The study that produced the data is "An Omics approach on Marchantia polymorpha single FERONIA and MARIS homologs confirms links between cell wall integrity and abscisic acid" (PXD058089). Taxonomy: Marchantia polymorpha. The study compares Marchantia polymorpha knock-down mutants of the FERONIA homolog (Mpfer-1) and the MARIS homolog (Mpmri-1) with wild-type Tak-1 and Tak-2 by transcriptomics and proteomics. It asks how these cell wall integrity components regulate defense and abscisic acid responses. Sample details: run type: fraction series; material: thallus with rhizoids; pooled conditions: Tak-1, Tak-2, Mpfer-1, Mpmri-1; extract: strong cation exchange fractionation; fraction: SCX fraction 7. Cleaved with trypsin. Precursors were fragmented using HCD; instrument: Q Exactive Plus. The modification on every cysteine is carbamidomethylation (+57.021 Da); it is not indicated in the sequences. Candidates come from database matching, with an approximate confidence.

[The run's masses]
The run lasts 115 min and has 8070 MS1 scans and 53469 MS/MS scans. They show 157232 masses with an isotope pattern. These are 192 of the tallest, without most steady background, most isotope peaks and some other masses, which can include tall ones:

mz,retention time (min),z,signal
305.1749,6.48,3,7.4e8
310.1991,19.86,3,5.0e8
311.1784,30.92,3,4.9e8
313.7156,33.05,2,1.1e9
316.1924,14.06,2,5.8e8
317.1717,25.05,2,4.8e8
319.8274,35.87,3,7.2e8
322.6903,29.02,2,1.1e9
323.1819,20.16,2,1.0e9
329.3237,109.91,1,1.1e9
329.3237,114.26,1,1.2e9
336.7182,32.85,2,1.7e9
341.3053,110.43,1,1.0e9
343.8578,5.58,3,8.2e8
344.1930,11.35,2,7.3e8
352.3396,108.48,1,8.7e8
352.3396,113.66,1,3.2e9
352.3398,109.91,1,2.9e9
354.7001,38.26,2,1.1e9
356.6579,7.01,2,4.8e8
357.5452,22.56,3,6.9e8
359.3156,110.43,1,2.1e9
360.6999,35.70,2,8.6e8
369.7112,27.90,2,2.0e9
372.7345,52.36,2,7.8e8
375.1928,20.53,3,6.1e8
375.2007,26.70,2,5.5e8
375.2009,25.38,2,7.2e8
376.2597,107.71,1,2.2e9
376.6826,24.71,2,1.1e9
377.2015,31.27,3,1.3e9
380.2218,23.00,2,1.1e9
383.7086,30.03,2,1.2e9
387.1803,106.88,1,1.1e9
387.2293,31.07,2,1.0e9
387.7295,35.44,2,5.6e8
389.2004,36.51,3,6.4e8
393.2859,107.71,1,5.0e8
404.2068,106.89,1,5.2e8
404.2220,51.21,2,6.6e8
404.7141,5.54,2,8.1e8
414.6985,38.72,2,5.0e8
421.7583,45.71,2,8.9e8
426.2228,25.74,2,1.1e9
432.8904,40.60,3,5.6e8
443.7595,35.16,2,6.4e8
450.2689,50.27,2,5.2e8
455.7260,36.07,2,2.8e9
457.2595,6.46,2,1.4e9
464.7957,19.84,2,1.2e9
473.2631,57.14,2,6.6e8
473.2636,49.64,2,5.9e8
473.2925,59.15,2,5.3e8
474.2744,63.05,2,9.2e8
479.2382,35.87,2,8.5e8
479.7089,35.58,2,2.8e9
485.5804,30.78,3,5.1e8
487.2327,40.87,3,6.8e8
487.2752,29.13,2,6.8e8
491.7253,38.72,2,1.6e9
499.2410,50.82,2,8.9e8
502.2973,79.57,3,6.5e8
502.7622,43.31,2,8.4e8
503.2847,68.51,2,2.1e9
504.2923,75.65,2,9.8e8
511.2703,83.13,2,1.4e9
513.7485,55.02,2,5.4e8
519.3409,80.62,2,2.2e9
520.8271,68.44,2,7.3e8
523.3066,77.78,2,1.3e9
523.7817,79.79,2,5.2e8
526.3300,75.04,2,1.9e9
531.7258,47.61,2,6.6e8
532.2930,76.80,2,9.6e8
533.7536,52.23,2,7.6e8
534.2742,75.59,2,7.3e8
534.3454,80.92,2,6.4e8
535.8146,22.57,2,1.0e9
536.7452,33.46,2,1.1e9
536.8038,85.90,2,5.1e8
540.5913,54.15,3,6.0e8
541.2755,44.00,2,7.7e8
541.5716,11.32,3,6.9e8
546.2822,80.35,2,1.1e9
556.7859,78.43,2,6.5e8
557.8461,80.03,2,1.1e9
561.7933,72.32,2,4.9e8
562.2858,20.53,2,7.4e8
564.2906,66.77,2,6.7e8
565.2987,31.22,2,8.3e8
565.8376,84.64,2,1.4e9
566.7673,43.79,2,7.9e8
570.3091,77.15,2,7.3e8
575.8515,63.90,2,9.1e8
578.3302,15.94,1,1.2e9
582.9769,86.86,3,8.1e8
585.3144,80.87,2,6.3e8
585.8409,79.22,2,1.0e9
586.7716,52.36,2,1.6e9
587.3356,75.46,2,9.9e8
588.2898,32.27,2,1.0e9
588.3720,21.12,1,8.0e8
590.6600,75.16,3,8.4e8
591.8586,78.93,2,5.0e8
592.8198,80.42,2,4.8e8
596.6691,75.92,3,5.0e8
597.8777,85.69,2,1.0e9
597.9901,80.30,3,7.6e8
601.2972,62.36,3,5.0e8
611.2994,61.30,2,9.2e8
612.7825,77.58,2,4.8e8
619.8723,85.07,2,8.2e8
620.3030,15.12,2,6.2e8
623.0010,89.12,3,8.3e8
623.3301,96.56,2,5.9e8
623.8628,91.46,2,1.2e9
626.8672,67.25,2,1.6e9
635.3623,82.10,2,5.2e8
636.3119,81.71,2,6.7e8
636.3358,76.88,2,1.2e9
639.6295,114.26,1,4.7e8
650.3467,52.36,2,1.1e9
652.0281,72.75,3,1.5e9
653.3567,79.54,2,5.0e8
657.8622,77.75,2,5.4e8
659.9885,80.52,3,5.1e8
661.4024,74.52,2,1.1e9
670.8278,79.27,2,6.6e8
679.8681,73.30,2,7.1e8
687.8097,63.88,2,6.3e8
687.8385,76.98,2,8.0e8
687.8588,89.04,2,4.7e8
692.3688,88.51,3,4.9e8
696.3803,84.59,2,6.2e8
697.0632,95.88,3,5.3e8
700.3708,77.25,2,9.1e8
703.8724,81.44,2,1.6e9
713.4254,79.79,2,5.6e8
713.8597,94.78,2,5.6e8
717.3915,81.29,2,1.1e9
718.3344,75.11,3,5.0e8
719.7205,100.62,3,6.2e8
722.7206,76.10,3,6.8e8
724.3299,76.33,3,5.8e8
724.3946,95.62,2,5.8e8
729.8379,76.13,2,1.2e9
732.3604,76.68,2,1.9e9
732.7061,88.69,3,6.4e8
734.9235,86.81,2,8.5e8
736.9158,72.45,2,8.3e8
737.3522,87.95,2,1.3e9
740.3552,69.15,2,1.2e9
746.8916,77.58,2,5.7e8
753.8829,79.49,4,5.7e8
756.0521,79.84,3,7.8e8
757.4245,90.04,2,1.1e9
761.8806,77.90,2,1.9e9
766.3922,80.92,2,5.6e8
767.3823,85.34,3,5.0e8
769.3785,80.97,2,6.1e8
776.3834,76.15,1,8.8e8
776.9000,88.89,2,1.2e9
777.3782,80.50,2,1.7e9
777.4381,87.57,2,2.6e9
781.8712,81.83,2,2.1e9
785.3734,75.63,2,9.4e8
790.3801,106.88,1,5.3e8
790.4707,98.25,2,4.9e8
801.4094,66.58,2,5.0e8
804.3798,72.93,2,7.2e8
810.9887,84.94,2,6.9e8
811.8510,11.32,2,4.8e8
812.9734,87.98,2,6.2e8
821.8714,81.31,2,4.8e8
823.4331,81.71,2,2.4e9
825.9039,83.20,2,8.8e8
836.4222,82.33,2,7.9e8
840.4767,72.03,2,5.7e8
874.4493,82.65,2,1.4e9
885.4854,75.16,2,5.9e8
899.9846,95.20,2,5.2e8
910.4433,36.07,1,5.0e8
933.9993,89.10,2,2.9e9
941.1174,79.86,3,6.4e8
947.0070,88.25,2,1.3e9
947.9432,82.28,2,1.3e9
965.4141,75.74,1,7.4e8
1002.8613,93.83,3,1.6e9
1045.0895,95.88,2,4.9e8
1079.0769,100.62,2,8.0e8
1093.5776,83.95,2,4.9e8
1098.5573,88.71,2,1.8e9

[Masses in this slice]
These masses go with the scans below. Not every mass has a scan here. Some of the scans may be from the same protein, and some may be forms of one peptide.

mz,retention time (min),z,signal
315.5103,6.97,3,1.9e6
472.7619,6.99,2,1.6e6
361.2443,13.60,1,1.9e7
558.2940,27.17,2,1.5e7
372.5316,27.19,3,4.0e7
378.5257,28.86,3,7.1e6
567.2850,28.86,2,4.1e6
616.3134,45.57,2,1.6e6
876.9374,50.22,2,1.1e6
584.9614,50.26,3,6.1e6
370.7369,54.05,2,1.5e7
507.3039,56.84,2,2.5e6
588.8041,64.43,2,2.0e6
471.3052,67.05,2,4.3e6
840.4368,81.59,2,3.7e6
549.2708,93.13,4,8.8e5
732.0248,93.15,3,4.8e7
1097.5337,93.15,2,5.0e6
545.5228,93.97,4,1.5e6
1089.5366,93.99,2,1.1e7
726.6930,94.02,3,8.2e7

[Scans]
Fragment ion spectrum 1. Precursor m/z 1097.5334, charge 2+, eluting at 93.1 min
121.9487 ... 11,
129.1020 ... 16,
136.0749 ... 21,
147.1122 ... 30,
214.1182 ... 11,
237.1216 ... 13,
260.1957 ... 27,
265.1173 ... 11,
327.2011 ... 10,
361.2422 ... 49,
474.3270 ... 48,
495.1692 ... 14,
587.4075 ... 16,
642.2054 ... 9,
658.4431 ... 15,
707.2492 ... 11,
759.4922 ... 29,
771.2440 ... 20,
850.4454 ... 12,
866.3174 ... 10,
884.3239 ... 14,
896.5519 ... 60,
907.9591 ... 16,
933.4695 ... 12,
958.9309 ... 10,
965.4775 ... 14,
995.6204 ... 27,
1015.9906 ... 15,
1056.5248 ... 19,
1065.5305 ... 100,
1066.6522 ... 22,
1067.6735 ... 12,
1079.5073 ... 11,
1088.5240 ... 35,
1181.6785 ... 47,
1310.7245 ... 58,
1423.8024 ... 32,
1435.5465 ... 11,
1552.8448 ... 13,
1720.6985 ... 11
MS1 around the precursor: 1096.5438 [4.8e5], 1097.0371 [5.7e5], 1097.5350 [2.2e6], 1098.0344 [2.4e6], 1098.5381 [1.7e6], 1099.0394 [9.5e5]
Call: YTDDM(+15.99)ELEDAVHTAILTLK - 99%
Explained peaks: {"147.11": "y1", "260.20": "y2", "361.24": "y3", "474.33": "y4", "587.41": "y5", "658.44": "y6", "759.49": "y7", "896.55": "y8", "995.62": "y9", "1066.65": "y10", "1181.68": "y11", "1310.72": "y12", "1423.80": "y13", "1552.84": "y14", "850.45": "y15++", "907.96": "y16++", "965.48": "y17++", "1015.99": "y18++", "265.12": "b2", "495.17": "b4", "642.21": "b5", "771.24": "b6", "884.32": "b7", "1435.55": "b12", "129.10": "y1-H2O", "933.47": "y17-CH4SO++", "707.25": "b6-CH4SO", "866.32": "b7-H2O", "958.93": "b17-H2O++", "237.12": "a2", "1065.53": "p-CH4SO++", "1088.52": "p-H2O++", "136.07": "Imm-Y"}

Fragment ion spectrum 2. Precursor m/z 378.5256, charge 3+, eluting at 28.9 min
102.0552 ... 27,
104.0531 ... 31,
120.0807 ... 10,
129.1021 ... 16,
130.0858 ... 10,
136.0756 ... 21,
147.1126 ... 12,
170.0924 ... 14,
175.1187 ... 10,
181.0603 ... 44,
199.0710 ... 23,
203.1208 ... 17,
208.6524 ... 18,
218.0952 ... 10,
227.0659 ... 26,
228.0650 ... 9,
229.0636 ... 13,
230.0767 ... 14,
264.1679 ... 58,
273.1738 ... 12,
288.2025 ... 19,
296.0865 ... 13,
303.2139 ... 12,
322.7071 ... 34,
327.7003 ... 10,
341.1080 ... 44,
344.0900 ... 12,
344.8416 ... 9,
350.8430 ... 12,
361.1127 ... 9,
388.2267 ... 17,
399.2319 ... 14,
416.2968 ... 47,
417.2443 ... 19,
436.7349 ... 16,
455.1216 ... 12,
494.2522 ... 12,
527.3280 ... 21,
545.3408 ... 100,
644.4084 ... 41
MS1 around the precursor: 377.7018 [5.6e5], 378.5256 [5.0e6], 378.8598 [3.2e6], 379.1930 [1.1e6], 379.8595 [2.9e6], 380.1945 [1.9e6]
Call: EDNMVEIRK - 99%
Explained peaks: {"147.11": "y1", "303.21": "y2", "416.30": "y3", "208.65": "y3++", "545.34": "y4", "273.17": "y4++", "644.41": "y5", "322.71": "y5++", "388.23": "y6++", "129.10": "y1-H2O", "130.09": "y1-NH3", "527.33": "y4-H2O", "264.17": "y4-H2O++", "436.73": "y7-NH3++", "494.25": "y8-NH3++", "227.07": "b2-H2O", "341.11": "b3-H2O", "102.06": "a1", "230.08": "internal DN", "399.23": "internal EIR", "104.05": "Imm-M"}

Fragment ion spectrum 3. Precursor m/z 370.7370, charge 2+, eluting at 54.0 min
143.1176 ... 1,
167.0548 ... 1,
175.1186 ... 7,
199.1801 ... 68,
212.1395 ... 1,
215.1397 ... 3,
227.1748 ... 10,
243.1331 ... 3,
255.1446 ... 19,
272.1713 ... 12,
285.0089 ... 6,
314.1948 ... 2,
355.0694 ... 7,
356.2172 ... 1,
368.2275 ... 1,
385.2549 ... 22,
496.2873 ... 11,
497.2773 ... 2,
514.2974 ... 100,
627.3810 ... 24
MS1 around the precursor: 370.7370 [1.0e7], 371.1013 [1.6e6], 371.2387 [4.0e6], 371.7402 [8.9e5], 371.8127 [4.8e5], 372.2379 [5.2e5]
Call: none found

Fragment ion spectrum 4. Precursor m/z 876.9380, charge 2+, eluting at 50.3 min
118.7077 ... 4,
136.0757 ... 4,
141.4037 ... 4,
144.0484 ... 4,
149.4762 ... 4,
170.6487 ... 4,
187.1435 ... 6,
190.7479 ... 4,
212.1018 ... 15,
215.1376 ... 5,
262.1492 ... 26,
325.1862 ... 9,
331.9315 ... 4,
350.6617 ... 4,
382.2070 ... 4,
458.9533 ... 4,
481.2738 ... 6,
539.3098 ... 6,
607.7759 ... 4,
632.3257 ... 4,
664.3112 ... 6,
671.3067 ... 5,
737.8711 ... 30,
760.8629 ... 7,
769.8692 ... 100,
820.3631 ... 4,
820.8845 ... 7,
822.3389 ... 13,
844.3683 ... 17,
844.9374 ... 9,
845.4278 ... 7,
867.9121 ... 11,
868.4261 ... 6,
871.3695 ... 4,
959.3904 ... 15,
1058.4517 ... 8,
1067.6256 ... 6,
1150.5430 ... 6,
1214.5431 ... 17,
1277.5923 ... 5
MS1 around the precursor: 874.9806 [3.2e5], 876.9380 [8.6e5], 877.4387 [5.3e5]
Call: LTPNIGVVHSGM(+15.99)GPDSR - 90%
Explained peaks: {"262.15": "y2", "822.34": "y8", "959.39": "y9", "1058.45": "y10", "1214.54": "y12", "607.78": "y12++", "664.31": "y13++", "769.87": "y15++", "215.14": "b2", "539.31": "b5", "671.31": "y7-CH4SO", "1150.54": "y12-CH4SO", "737.87": "y15-CH4SO++", "760.86": "y15-H2O++", "187.14": "a2", "867.91": "p-H2O++", "868.43": "p-NH3++", "212.10": "internal PN", "325.19": "internal PNI", "382.21": "internal PNIG", "481.27": "internal PNIGV"}

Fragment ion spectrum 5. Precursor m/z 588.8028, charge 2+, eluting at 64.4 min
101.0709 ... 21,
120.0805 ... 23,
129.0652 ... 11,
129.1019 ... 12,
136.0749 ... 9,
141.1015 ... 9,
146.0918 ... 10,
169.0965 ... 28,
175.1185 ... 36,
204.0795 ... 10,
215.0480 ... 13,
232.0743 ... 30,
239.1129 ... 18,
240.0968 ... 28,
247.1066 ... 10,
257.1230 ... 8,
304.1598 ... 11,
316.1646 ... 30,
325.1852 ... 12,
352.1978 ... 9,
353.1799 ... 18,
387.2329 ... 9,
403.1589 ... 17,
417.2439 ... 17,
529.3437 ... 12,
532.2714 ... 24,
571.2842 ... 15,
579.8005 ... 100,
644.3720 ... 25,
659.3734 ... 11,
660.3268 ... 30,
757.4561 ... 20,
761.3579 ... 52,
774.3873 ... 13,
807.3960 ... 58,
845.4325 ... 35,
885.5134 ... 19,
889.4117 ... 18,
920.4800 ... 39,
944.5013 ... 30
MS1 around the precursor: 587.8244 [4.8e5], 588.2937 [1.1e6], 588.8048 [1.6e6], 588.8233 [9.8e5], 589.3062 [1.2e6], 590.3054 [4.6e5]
Call: QQIFQDLER - 99%
Explained peaks: {"175.12": "y1", "304.16": "y2", "417.24": "y3", "532.27": "y4", "660.33": "y5", "807.40": "y6", "920.48": "y7", "257.12": "b2", "239.11": "b2-H2O", "240.10": "b2-NH3", "352.20": "b3-H2O", "353.18": "b3-NH3", "101.07": "a1", "579.80": "p-H2O++", "120.08": "Imm-F"}

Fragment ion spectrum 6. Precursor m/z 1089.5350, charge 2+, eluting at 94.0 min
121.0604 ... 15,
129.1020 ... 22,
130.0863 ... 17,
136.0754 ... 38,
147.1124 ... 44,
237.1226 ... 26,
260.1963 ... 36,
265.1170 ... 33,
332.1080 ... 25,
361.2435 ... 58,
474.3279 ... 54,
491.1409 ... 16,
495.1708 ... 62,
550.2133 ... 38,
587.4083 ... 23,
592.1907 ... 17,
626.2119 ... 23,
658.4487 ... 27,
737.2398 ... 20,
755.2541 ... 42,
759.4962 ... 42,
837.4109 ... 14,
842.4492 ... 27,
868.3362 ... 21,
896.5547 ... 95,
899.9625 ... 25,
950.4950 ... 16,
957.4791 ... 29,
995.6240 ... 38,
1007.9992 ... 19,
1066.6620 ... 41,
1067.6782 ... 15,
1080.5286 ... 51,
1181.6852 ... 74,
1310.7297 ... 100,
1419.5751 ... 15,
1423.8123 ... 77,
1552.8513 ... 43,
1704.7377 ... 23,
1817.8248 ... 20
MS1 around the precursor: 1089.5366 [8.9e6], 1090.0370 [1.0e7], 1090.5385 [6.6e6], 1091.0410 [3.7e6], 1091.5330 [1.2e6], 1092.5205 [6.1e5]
Against scan 1, this peptide measures about 16.00 Da lighter. Recurring here: that scan's y7, y8, y9, y10, y11, y12, y13 and y14. Shifted by that mass, divided by the ion's charge: that scan's b5 to 626.21, b6 to 755.25, b7 to 868.34, b12 to 1419.58, y15++ to 842.45.
Call: YTDDMELEDAVHTAILTLK - 99%
Explained peaks: {"147.11": "y1", "260.20": "y2", "361.24": "y3", "474.33": "y4", "587.41": "y5", "658.45": "y6", "759.50": "y7", "896.55": "y8", "995.62": "y9", "1066.66": "y10", "1181.69": "y11", "1310.73": "y12", "1423.81": "y13", "1552.85": "y14", "842.45": "y15++", "899.96": "y16++", "957.48": "y17++", "1008.00": "y18++", "265.12": "b2", "495.17": "b4", "626.21": "b5", "755.25": "b6", "868.34": "b7", "1419.58": "b12", "1704.74": "b15", "1817.82": "b16", "129.10": "y1-H2O", "130.09": "y1-NH3", "737.24": "b6-H2O", "237.12": "a2", "1080.53": "p-H2O++", "332.11": "internal TDD", "491.14": "internal DDME", "136.08": "Imm-Y"}

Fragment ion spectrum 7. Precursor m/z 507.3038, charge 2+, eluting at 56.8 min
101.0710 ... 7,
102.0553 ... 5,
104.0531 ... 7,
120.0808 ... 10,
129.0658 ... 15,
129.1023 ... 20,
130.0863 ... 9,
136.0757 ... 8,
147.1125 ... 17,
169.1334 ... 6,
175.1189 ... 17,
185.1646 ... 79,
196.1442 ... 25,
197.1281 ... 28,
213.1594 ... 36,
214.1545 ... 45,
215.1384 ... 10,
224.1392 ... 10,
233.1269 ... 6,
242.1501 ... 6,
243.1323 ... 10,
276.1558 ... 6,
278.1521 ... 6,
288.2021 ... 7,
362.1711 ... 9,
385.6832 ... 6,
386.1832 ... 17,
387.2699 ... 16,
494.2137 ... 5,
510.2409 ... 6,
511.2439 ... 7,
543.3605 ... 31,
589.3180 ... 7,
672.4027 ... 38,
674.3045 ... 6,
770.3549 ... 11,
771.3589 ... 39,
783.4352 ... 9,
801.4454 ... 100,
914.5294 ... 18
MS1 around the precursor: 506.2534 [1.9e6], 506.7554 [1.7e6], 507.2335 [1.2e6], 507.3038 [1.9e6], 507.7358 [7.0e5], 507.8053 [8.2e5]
Call: VLEEGVVLR - 99%
Explained peaks: {"175.12": "y1", "288.20": "y2", "387.27": "y3", "543.36": "y5", "672.40": "y6", "801.45": "y7", "914.53": "y8", "213.16": "b2", "783.44": "y7-H2O", "185.16": "a2", "215.14": "internal LE-CO", "243.13": "internal LE", "102.06": "Imm-E"}

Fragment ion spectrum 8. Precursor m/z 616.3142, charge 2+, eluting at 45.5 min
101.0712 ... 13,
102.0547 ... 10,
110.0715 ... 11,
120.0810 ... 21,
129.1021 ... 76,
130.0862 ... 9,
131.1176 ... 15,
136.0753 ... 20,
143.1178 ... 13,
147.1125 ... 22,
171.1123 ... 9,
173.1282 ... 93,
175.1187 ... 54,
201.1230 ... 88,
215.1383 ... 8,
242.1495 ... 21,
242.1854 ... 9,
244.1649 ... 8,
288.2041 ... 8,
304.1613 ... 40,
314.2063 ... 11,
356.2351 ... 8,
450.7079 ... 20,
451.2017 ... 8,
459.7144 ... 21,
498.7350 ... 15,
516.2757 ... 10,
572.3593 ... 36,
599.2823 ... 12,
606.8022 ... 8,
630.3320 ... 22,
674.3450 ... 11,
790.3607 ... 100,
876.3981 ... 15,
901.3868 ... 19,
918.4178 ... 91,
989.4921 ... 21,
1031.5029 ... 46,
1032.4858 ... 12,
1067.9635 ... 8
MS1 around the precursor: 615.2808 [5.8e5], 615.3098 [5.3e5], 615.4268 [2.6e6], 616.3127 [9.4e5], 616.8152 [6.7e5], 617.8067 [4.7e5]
Call: SLLQCNNNLR - 99%
Explained peaks: {"175.12": "y1", "288.20": "y2", "630.33": "y5", "790.36": "y6", "918.42": "y7", "459.71": "y7++", "1031.50": "y8", "201.12": "b2", "314.21": "b3", "901.39": "y7-NH3", "451.20": "y7-NH3++", "173.13": "a2", "242.15": "internal LQ", "101.07": "Imm-Q"}

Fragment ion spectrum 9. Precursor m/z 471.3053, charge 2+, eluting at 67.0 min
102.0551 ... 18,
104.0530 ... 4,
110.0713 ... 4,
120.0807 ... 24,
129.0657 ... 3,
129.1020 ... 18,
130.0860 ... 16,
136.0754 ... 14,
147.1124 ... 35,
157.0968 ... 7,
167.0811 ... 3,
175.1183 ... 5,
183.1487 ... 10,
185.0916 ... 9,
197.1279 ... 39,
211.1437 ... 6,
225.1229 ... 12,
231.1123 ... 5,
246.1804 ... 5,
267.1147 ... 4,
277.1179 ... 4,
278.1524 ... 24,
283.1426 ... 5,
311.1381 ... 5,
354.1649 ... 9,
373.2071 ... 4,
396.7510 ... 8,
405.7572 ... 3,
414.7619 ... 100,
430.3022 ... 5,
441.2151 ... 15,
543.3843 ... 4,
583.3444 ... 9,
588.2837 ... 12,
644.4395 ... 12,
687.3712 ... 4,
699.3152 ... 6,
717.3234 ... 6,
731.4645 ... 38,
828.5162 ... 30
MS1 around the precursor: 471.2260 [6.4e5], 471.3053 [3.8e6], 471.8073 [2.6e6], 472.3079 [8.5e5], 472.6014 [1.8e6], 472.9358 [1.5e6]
Call: IPSTLALVK - 99%
Explained peaks: {"147.11": "y1", "246.18": "y2", "430.30": "y4", "543.38": "y5", "731.46": "y7", "828.52": "y8", "414.76": "y8++", "211.14": "b2", "583.34": "b6", "129.10": "y1-H2O", "130.09": "y1-NH3", "405.76": "y8-H2O++", "183.15": "a2", "157.10": "internal PS-CO", "167.08": "internal PS-H2O", "185.09": "internal PS", "373.21": "internal STLA"}

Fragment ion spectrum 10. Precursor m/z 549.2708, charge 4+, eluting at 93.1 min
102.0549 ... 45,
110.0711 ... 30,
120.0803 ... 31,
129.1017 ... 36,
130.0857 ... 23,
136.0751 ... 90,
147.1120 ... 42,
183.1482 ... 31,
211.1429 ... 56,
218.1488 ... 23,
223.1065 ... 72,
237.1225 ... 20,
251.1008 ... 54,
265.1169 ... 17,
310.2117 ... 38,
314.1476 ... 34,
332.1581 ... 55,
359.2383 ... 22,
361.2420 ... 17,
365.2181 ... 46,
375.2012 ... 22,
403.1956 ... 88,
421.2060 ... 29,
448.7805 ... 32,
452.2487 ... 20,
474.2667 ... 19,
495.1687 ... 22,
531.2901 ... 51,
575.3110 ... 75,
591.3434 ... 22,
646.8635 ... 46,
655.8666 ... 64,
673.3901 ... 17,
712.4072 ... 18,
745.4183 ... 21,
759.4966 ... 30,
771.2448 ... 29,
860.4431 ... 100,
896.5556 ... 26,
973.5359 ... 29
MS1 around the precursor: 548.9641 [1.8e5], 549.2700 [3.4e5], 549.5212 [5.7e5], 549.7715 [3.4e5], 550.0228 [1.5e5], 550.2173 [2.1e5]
The same neutral mass as scan 1, at another charge and at about the same time. The peaks in common include scan 1's b2, b4, b6, y1, y3, y7 and y8.
Call: YTDDM(+15.99)ELEDAVHTAILTLK - 99%
Explained peaks: {"147.11": "y1", "361.24": "y3", "759.50": "y7", "896.56": "y8", "448.78": "y8++", "591.34": "y11++", "655.87": "y12++", "712.41": "y13++", "265.12": "b2", "495.17": "b4", "771.24": "b6", "129.10": "y1-H2O", "130.09": "y1-NH3", "646.86": "y12-H2O++", "237.12": "a2", "102.05": "Imm-E", "110.07": "Imm-H", "136.08": "Imm-Y"}

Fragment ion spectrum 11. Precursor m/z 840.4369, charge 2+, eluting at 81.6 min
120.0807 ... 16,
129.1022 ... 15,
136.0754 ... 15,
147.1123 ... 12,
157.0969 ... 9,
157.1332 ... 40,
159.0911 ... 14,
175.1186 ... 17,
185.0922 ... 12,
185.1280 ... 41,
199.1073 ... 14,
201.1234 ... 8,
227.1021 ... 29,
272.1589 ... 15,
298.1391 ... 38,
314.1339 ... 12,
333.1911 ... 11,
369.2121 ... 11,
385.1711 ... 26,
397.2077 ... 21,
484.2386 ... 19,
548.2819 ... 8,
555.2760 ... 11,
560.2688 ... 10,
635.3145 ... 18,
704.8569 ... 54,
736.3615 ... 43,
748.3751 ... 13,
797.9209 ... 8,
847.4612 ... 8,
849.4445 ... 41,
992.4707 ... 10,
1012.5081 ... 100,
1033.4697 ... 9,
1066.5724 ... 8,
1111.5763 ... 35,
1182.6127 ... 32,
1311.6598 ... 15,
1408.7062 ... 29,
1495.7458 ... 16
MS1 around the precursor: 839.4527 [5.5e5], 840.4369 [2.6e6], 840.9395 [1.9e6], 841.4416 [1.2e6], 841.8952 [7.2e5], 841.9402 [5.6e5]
Call: AISPEAVYITSSGAWK - 99%
Explained peaks: {"147.11": "y1", "333.19": "y2", "548.28": "y5", "635.31": "y6", "736.36": "y7", "849.44": "y8", "1012.51": "y9", "1111.58": "y10", "1182.61": "y11", "1311.66": "y12", "1408.71": "y13", "704.86": "y13++", "1495.75": "y14", "748.38": "y14++", "185.13": "b2", "272.16": "b3", "369.21": "b4", "129.10": "y1-H2O", "157.13": "a2", "157.10": "internal SP-CO", "185.09": "internal SP", "199.11": "internal PE-CO", "201.12": "internal IS", "227.10": "internal PE", "298.14": "internal PEA", "314.13": "internal SPE", "385.17": "internal SPEA", "397.21": "internal PEAV", "560.27": "internal PEAVY", "136.08": "Imm-Y", "159.09": "Imm-W"}

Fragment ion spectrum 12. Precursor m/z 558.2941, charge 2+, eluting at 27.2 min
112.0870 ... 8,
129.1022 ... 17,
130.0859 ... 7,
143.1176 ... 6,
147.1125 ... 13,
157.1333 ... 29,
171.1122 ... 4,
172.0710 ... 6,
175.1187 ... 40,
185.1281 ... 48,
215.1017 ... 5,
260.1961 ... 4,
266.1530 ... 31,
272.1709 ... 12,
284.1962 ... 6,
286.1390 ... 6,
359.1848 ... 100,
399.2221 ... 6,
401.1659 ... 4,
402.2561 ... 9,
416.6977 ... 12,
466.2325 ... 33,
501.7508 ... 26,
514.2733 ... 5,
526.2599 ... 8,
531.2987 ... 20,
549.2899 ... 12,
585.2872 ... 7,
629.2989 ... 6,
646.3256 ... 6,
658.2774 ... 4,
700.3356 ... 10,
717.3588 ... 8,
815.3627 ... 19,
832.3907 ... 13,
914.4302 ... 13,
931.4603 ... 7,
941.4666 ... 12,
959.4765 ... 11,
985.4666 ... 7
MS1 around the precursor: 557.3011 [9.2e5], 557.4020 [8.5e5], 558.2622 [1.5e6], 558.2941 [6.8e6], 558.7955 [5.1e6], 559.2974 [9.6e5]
Call: LAVDADEARR - 99%
Explained peaks: {"175.12": "y1", "402.26": "y3", "531.30": "y4", "646.33": "y5", "717.36": "y6", "359.18": "y6++", "832.39": "y7", "416.70": "y7++", "931.46": "y8", "466.23": "y8++", "501.75": "y9++", "185.13": "b2", "284.20": "b3", "399.22": "b4", "585.29": "b6", "941.47": "b9", "514.27": "y4-NH3", "629.30": "y5-NH3", "700.34": "y6-NH3", "815.36": "y7-NH3", "914.43": "y8-NH3", "985.47": "y9-NH3", "157.13": "a2", "549.29": "p-H2O++", "143.12": "internal AV-CO", "171.11": "internal AV", "215.10": "internal VD", "286.14": "internal AVD", "401.17": "internal VDAD", "112.09": "Imm-R-NH3"}

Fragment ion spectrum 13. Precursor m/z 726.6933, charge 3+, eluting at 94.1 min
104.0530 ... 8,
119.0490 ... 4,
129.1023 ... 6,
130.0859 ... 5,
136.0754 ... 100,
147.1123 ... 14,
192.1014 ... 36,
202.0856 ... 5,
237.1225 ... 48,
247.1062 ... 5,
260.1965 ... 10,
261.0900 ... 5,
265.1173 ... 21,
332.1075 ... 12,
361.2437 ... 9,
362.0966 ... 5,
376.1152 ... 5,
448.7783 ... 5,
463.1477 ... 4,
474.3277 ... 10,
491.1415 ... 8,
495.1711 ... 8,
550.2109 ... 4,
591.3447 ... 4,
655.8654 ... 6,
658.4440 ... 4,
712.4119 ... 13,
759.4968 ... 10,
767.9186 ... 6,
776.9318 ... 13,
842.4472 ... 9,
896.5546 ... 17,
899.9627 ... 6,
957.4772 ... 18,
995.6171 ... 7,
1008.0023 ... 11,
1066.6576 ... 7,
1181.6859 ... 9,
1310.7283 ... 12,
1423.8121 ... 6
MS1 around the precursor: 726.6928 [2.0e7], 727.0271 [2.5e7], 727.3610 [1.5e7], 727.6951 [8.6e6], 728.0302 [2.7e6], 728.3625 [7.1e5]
Same neutral mass as scan 6, in a different charge state and at about the same time. Shared peaks include scan 6's y10, y11, y12, y13, y15++, y16++, y17++ and y18++.
Call: YTDDMELEDAVHTAILTLK - 99%
Explained peaks: {"147.11": "y1", "260.20": "y2", "361.24": "y3", "474.33": "y4", "658.44": "y6", "759.50": "y7", "896.55": "y8", "448.78": "y8++", "995.62": "y9", "1066.66": "y10", "1181.69": "y11", "591.34": "y11++", "1310.73": "y12", "655.87": "y12++", "1423.81": "y13", "712.41": "y13++", "776.93": "y14++", "842.45": "y15++", "899.96": "y16++", "957.48": "y17++", "1008.00": "y18++", "265.12": "b2", "495.17": "b4", "129.10": "y1-H2O", "130.09": "y1-NH3", "767.92": "y14-H2O++", "247.11": "b2-H2O", "237.12": "a2", "261.09": "internal ME", "332.11": "internal TDD", "376.12": "internal DME", "463.15": "internal TDDM", "491.14": "internal DDME", "104.05": "Imm-M", "136.08": "Imm-Y"}

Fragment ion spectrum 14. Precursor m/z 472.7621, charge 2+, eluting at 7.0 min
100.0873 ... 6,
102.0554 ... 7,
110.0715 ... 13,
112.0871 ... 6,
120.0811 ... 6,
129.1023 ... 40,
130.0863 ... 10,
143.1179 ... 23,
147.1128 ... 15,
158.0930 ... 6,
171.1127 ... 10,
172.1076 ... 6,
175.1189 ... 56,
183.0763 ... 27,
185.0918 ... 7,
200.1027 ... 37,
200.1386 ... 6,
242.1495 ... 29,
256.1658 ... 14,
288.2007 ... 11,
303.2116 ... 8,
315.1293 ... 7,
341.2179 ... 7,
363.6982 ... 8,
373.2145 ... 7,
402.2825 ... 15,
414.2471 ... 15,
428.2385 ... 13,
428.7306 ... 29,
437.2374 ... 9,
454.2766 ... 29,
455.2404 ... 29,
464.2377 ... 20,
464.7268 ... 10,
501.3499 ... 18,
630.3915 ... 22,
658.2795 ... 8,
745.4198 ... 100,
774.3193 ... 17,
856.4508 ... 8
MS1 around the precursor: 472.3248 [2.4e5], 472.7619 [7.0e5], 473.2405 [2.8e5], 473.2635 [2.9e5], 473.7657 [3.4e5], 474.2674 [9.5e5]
Call: AQDEVVKR - 99%
Explained peaks: {"175.12": "y1", "303.21": "y2", "402.28": "y3", "501.35": "y4", "630.39": "y5", "745.42": "y6", "373.21": "y6++", "200.10": "b2", "315.13": "b3", "158.09": "y1-NH3", "856.45": "y7-NH3", "428.24": "y7-H2O++", "428.73": "y7-NH3++", "183.08": "b2-NH3", "172.11": "a2", "102.06": "Imm-E", "112.09": "Imm-R-NH3"}

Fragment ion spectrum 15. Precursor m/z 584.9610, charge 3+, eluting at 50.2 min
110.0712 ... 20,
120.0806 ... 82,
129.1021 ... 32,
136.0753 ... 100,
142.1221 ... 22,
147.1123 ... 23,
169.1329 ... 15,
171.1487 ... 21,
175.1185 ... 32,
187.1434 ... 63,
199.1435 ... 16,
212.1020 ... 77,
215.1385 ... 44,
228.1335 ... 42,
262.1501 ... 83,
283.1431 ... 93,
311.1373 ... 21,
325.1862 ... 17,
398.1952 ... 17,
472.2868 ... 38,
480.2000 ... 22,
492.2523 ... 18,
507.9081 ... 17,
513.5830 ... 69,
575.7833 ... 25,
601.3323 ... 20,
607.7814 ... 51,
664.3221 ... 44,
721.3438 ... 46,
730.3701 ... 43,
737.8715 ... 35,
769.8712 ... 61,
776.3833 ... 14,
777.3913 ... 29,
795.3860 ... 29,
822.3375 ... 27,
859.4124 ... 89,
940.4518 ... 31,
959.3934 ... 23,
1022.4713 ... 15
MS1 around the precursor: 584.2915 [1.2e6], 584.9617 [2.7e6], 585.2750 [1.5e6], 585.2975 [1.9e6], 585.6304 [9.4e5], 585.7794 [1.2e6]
Same neutral mass as scan 4, at another charge and at about the same time. Recurring here: that scan's b2, y2, y8, y9, y12++, y13++ and y15++.
Call: LTPNIGVVHSGM(+15.99)GPDSR - 99%
Explained peaks: {"175.12": "y1", "262.15": "y2", "822.34": "y8", "959.39": "y9", "480.20": "y9++", "607.78": "y12++", "664.32": "y13++", "721.34": "y14++", "769.87": "y15++", "513.58": "y15+++", "215.14": "b2", "575.78": "y12-CH4SO++", "737.87": "y15-CH4SO++", "187.14": "a2", "325.19": "internal PNI", "110.07": "Imm-H"}

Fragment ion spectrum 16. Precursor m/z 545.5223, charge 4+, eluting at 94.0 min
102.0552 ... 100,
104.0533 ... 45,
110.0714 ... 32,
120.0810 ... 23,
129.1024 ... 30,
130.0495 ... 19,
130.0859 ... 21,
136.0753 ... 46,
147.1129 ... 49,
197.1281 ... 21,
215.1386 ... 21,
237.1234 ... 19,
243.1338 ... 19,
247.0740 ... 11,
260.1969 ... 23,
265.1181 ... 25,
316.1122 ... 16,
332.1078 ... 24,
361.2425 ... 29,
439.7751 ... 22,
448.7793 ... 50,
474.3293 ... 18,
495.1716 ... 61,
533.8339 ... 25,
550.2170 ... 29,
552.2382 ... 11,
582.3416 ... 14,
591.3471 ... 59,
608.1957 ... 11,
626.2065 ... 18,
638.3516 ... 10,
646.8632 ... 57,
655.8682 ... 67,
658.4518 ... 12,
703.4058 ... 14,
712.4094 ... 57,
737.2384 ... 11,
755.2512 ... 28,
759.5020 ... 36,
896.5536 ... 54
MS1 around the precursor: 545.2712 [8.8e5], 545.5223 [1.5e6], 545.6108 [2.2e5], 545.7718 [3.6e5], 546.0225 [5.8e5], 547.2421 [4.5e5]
Call: YTDDMELEDAVHTAILTLK via the M+1 peak - 99%
Explained peaks: {"147.11": "y1", "260.20": "y2", "361.24": "y3", "474.33": "y4", "658.45": "y6", "759.50": "y7", "896.55": "y8", "448.78": "y8++", "533.83": "y10++", "591.35": "y11++", "655.87": "y12++", "712.41": "y13++", "265.12": "b2", "495.17": "b4", "626.21": "b5", "755.25": "b6", "129.10": "y1-H2O", "130.09": "y1-NH3", "439.78": "y8-H2O++", "582.34": "y11-H2O++", "646.86": "y12-H2O++", "703.41": "y13-H2O++", "608.20": "b5-H2O", "737.24": "b6-H2O", "237.12": "a2", "197.13": "internal LT-H2O", "215.14": "internal LT", "243.13": "internal EL", "247.07": "internal DM", "316.11": "internal EDA", "332.11": "internal TDD", "102.06": "Imm-E", "104.05": "Imm-M", "110.07": "Imm-H", "136.08": "Imm-Y"}

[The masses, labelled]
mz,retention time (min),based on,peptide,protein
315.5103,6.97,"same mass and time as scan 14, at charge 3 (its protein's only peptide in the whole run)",AQDEVVKR,procollagen-proline 4-dioxygenase (A0AAF6AWF8) (rests on one peptide)
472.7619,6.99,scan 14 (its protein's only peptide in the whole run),AQDEVVKR,procollagen-proline 4-dioxygenase (A0AAF6AWF8) (rests on one peptide)
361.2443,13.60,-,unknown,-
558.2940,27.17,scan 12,LAVDADEARR,Importin subunit alpha (A0A176VIB3)
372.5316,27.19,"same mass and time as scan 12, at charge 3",LAVDADEARR,Importin subunit alpha (A0A176VIB3)
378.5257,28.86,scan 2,EDNMVEIRK,Importin subunit alpha (A0A176VIB3)
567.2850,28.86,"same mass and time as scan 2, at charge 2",EDNMVEIRK,Importin subunit alpha (A0A176VIB3)
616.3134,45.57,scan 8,SLLQCNNNLR,Protein kinase domain-containing protein (A0A176VE64)
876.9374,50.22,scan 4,LTPNIGVVHSGM(+15.99)GPDSR,Proteasome subunit alpha type (A0A176VMP1)
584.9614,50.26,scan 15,LTPNIGVVHSGM(+15.99)GPDSR,Proteasome subunit alpha type (A0A176VMP1)
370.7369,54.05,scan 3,unknown,-
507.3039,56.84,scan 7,VLEEGVVLR,3-hydroxyacyl-CoA dehydrogenase (A0AAF6BFH7)
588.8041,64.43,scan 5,QQIFQDLER,3-hydroxyacyl-CoA dehydrogenase (A0AAF6BFH7)
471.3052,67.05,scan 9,IPSTLALVK,3-hydroxyacyl-CoA dehydrogenase (A0AAF6BFH7)
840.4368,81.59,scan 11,AISPEAVYITSSGAWK,Protein kinase domain-containing protein (A0A176VE64)
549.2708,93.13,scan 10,YTDDM(+15.99)ELEDAVHTAILTLK,Proteasome subunit alpha type (A0A176VMP1)
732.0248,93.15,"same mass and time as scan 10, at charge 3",YTDDM(+15.99)ELEDAVHTAILTLK,Proteasome subunit alpha type (A0A176VMP1)
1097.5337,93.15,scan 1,YTDDM(+15.99)ELEDAVHTAILTLK,Proteasome subunit alpha type (A0A176VMP1)
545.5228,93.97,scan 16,YTDDMELEDAVHTAILTLK via the M+1 peak,Proteasome subunit alpha type (A0A176VMP1)
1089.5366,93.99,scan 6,YTDDMELEDAVHTAILTLK,Proteasome subunit alpha type (A0A176VMP1)
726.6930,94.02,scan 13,YTDDMELEDAVHTAILTLK,Proteasome subunit alpha type (A0A176VMP1)

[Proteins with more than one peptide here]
- Scans 1, 4, 6, 10, 13, 15 and 16: 2 peptides of Proteasome subunit alpha type (AXG93_3271s1310, A0A176VMP1). These scans cover residues 68-84 and 178-196 of its 235 residues.
- Scans 2 and 12: 2 peptides of Importin subunit alpha (AXG93_154s1720, A0A176VIB3). These scans cover residues 18-27 and 30-38 of its 531 residues.
- Scans 5, 7 and 9: 3 peptides of 3-hydroxyacyl-CoA dehydrogenase (Mp_5g06190, A0AAF6BFH7). These scans cover residues 368-376, 402-410 and 639-647 of its 722 residues.
- Scans 8 and 11: 2 peptides of Protein kinase domain-containing protein (AXG93_2899s1150, A0A176VE64). These scans cover residues 195-210 and 286-295 of its 909 residues.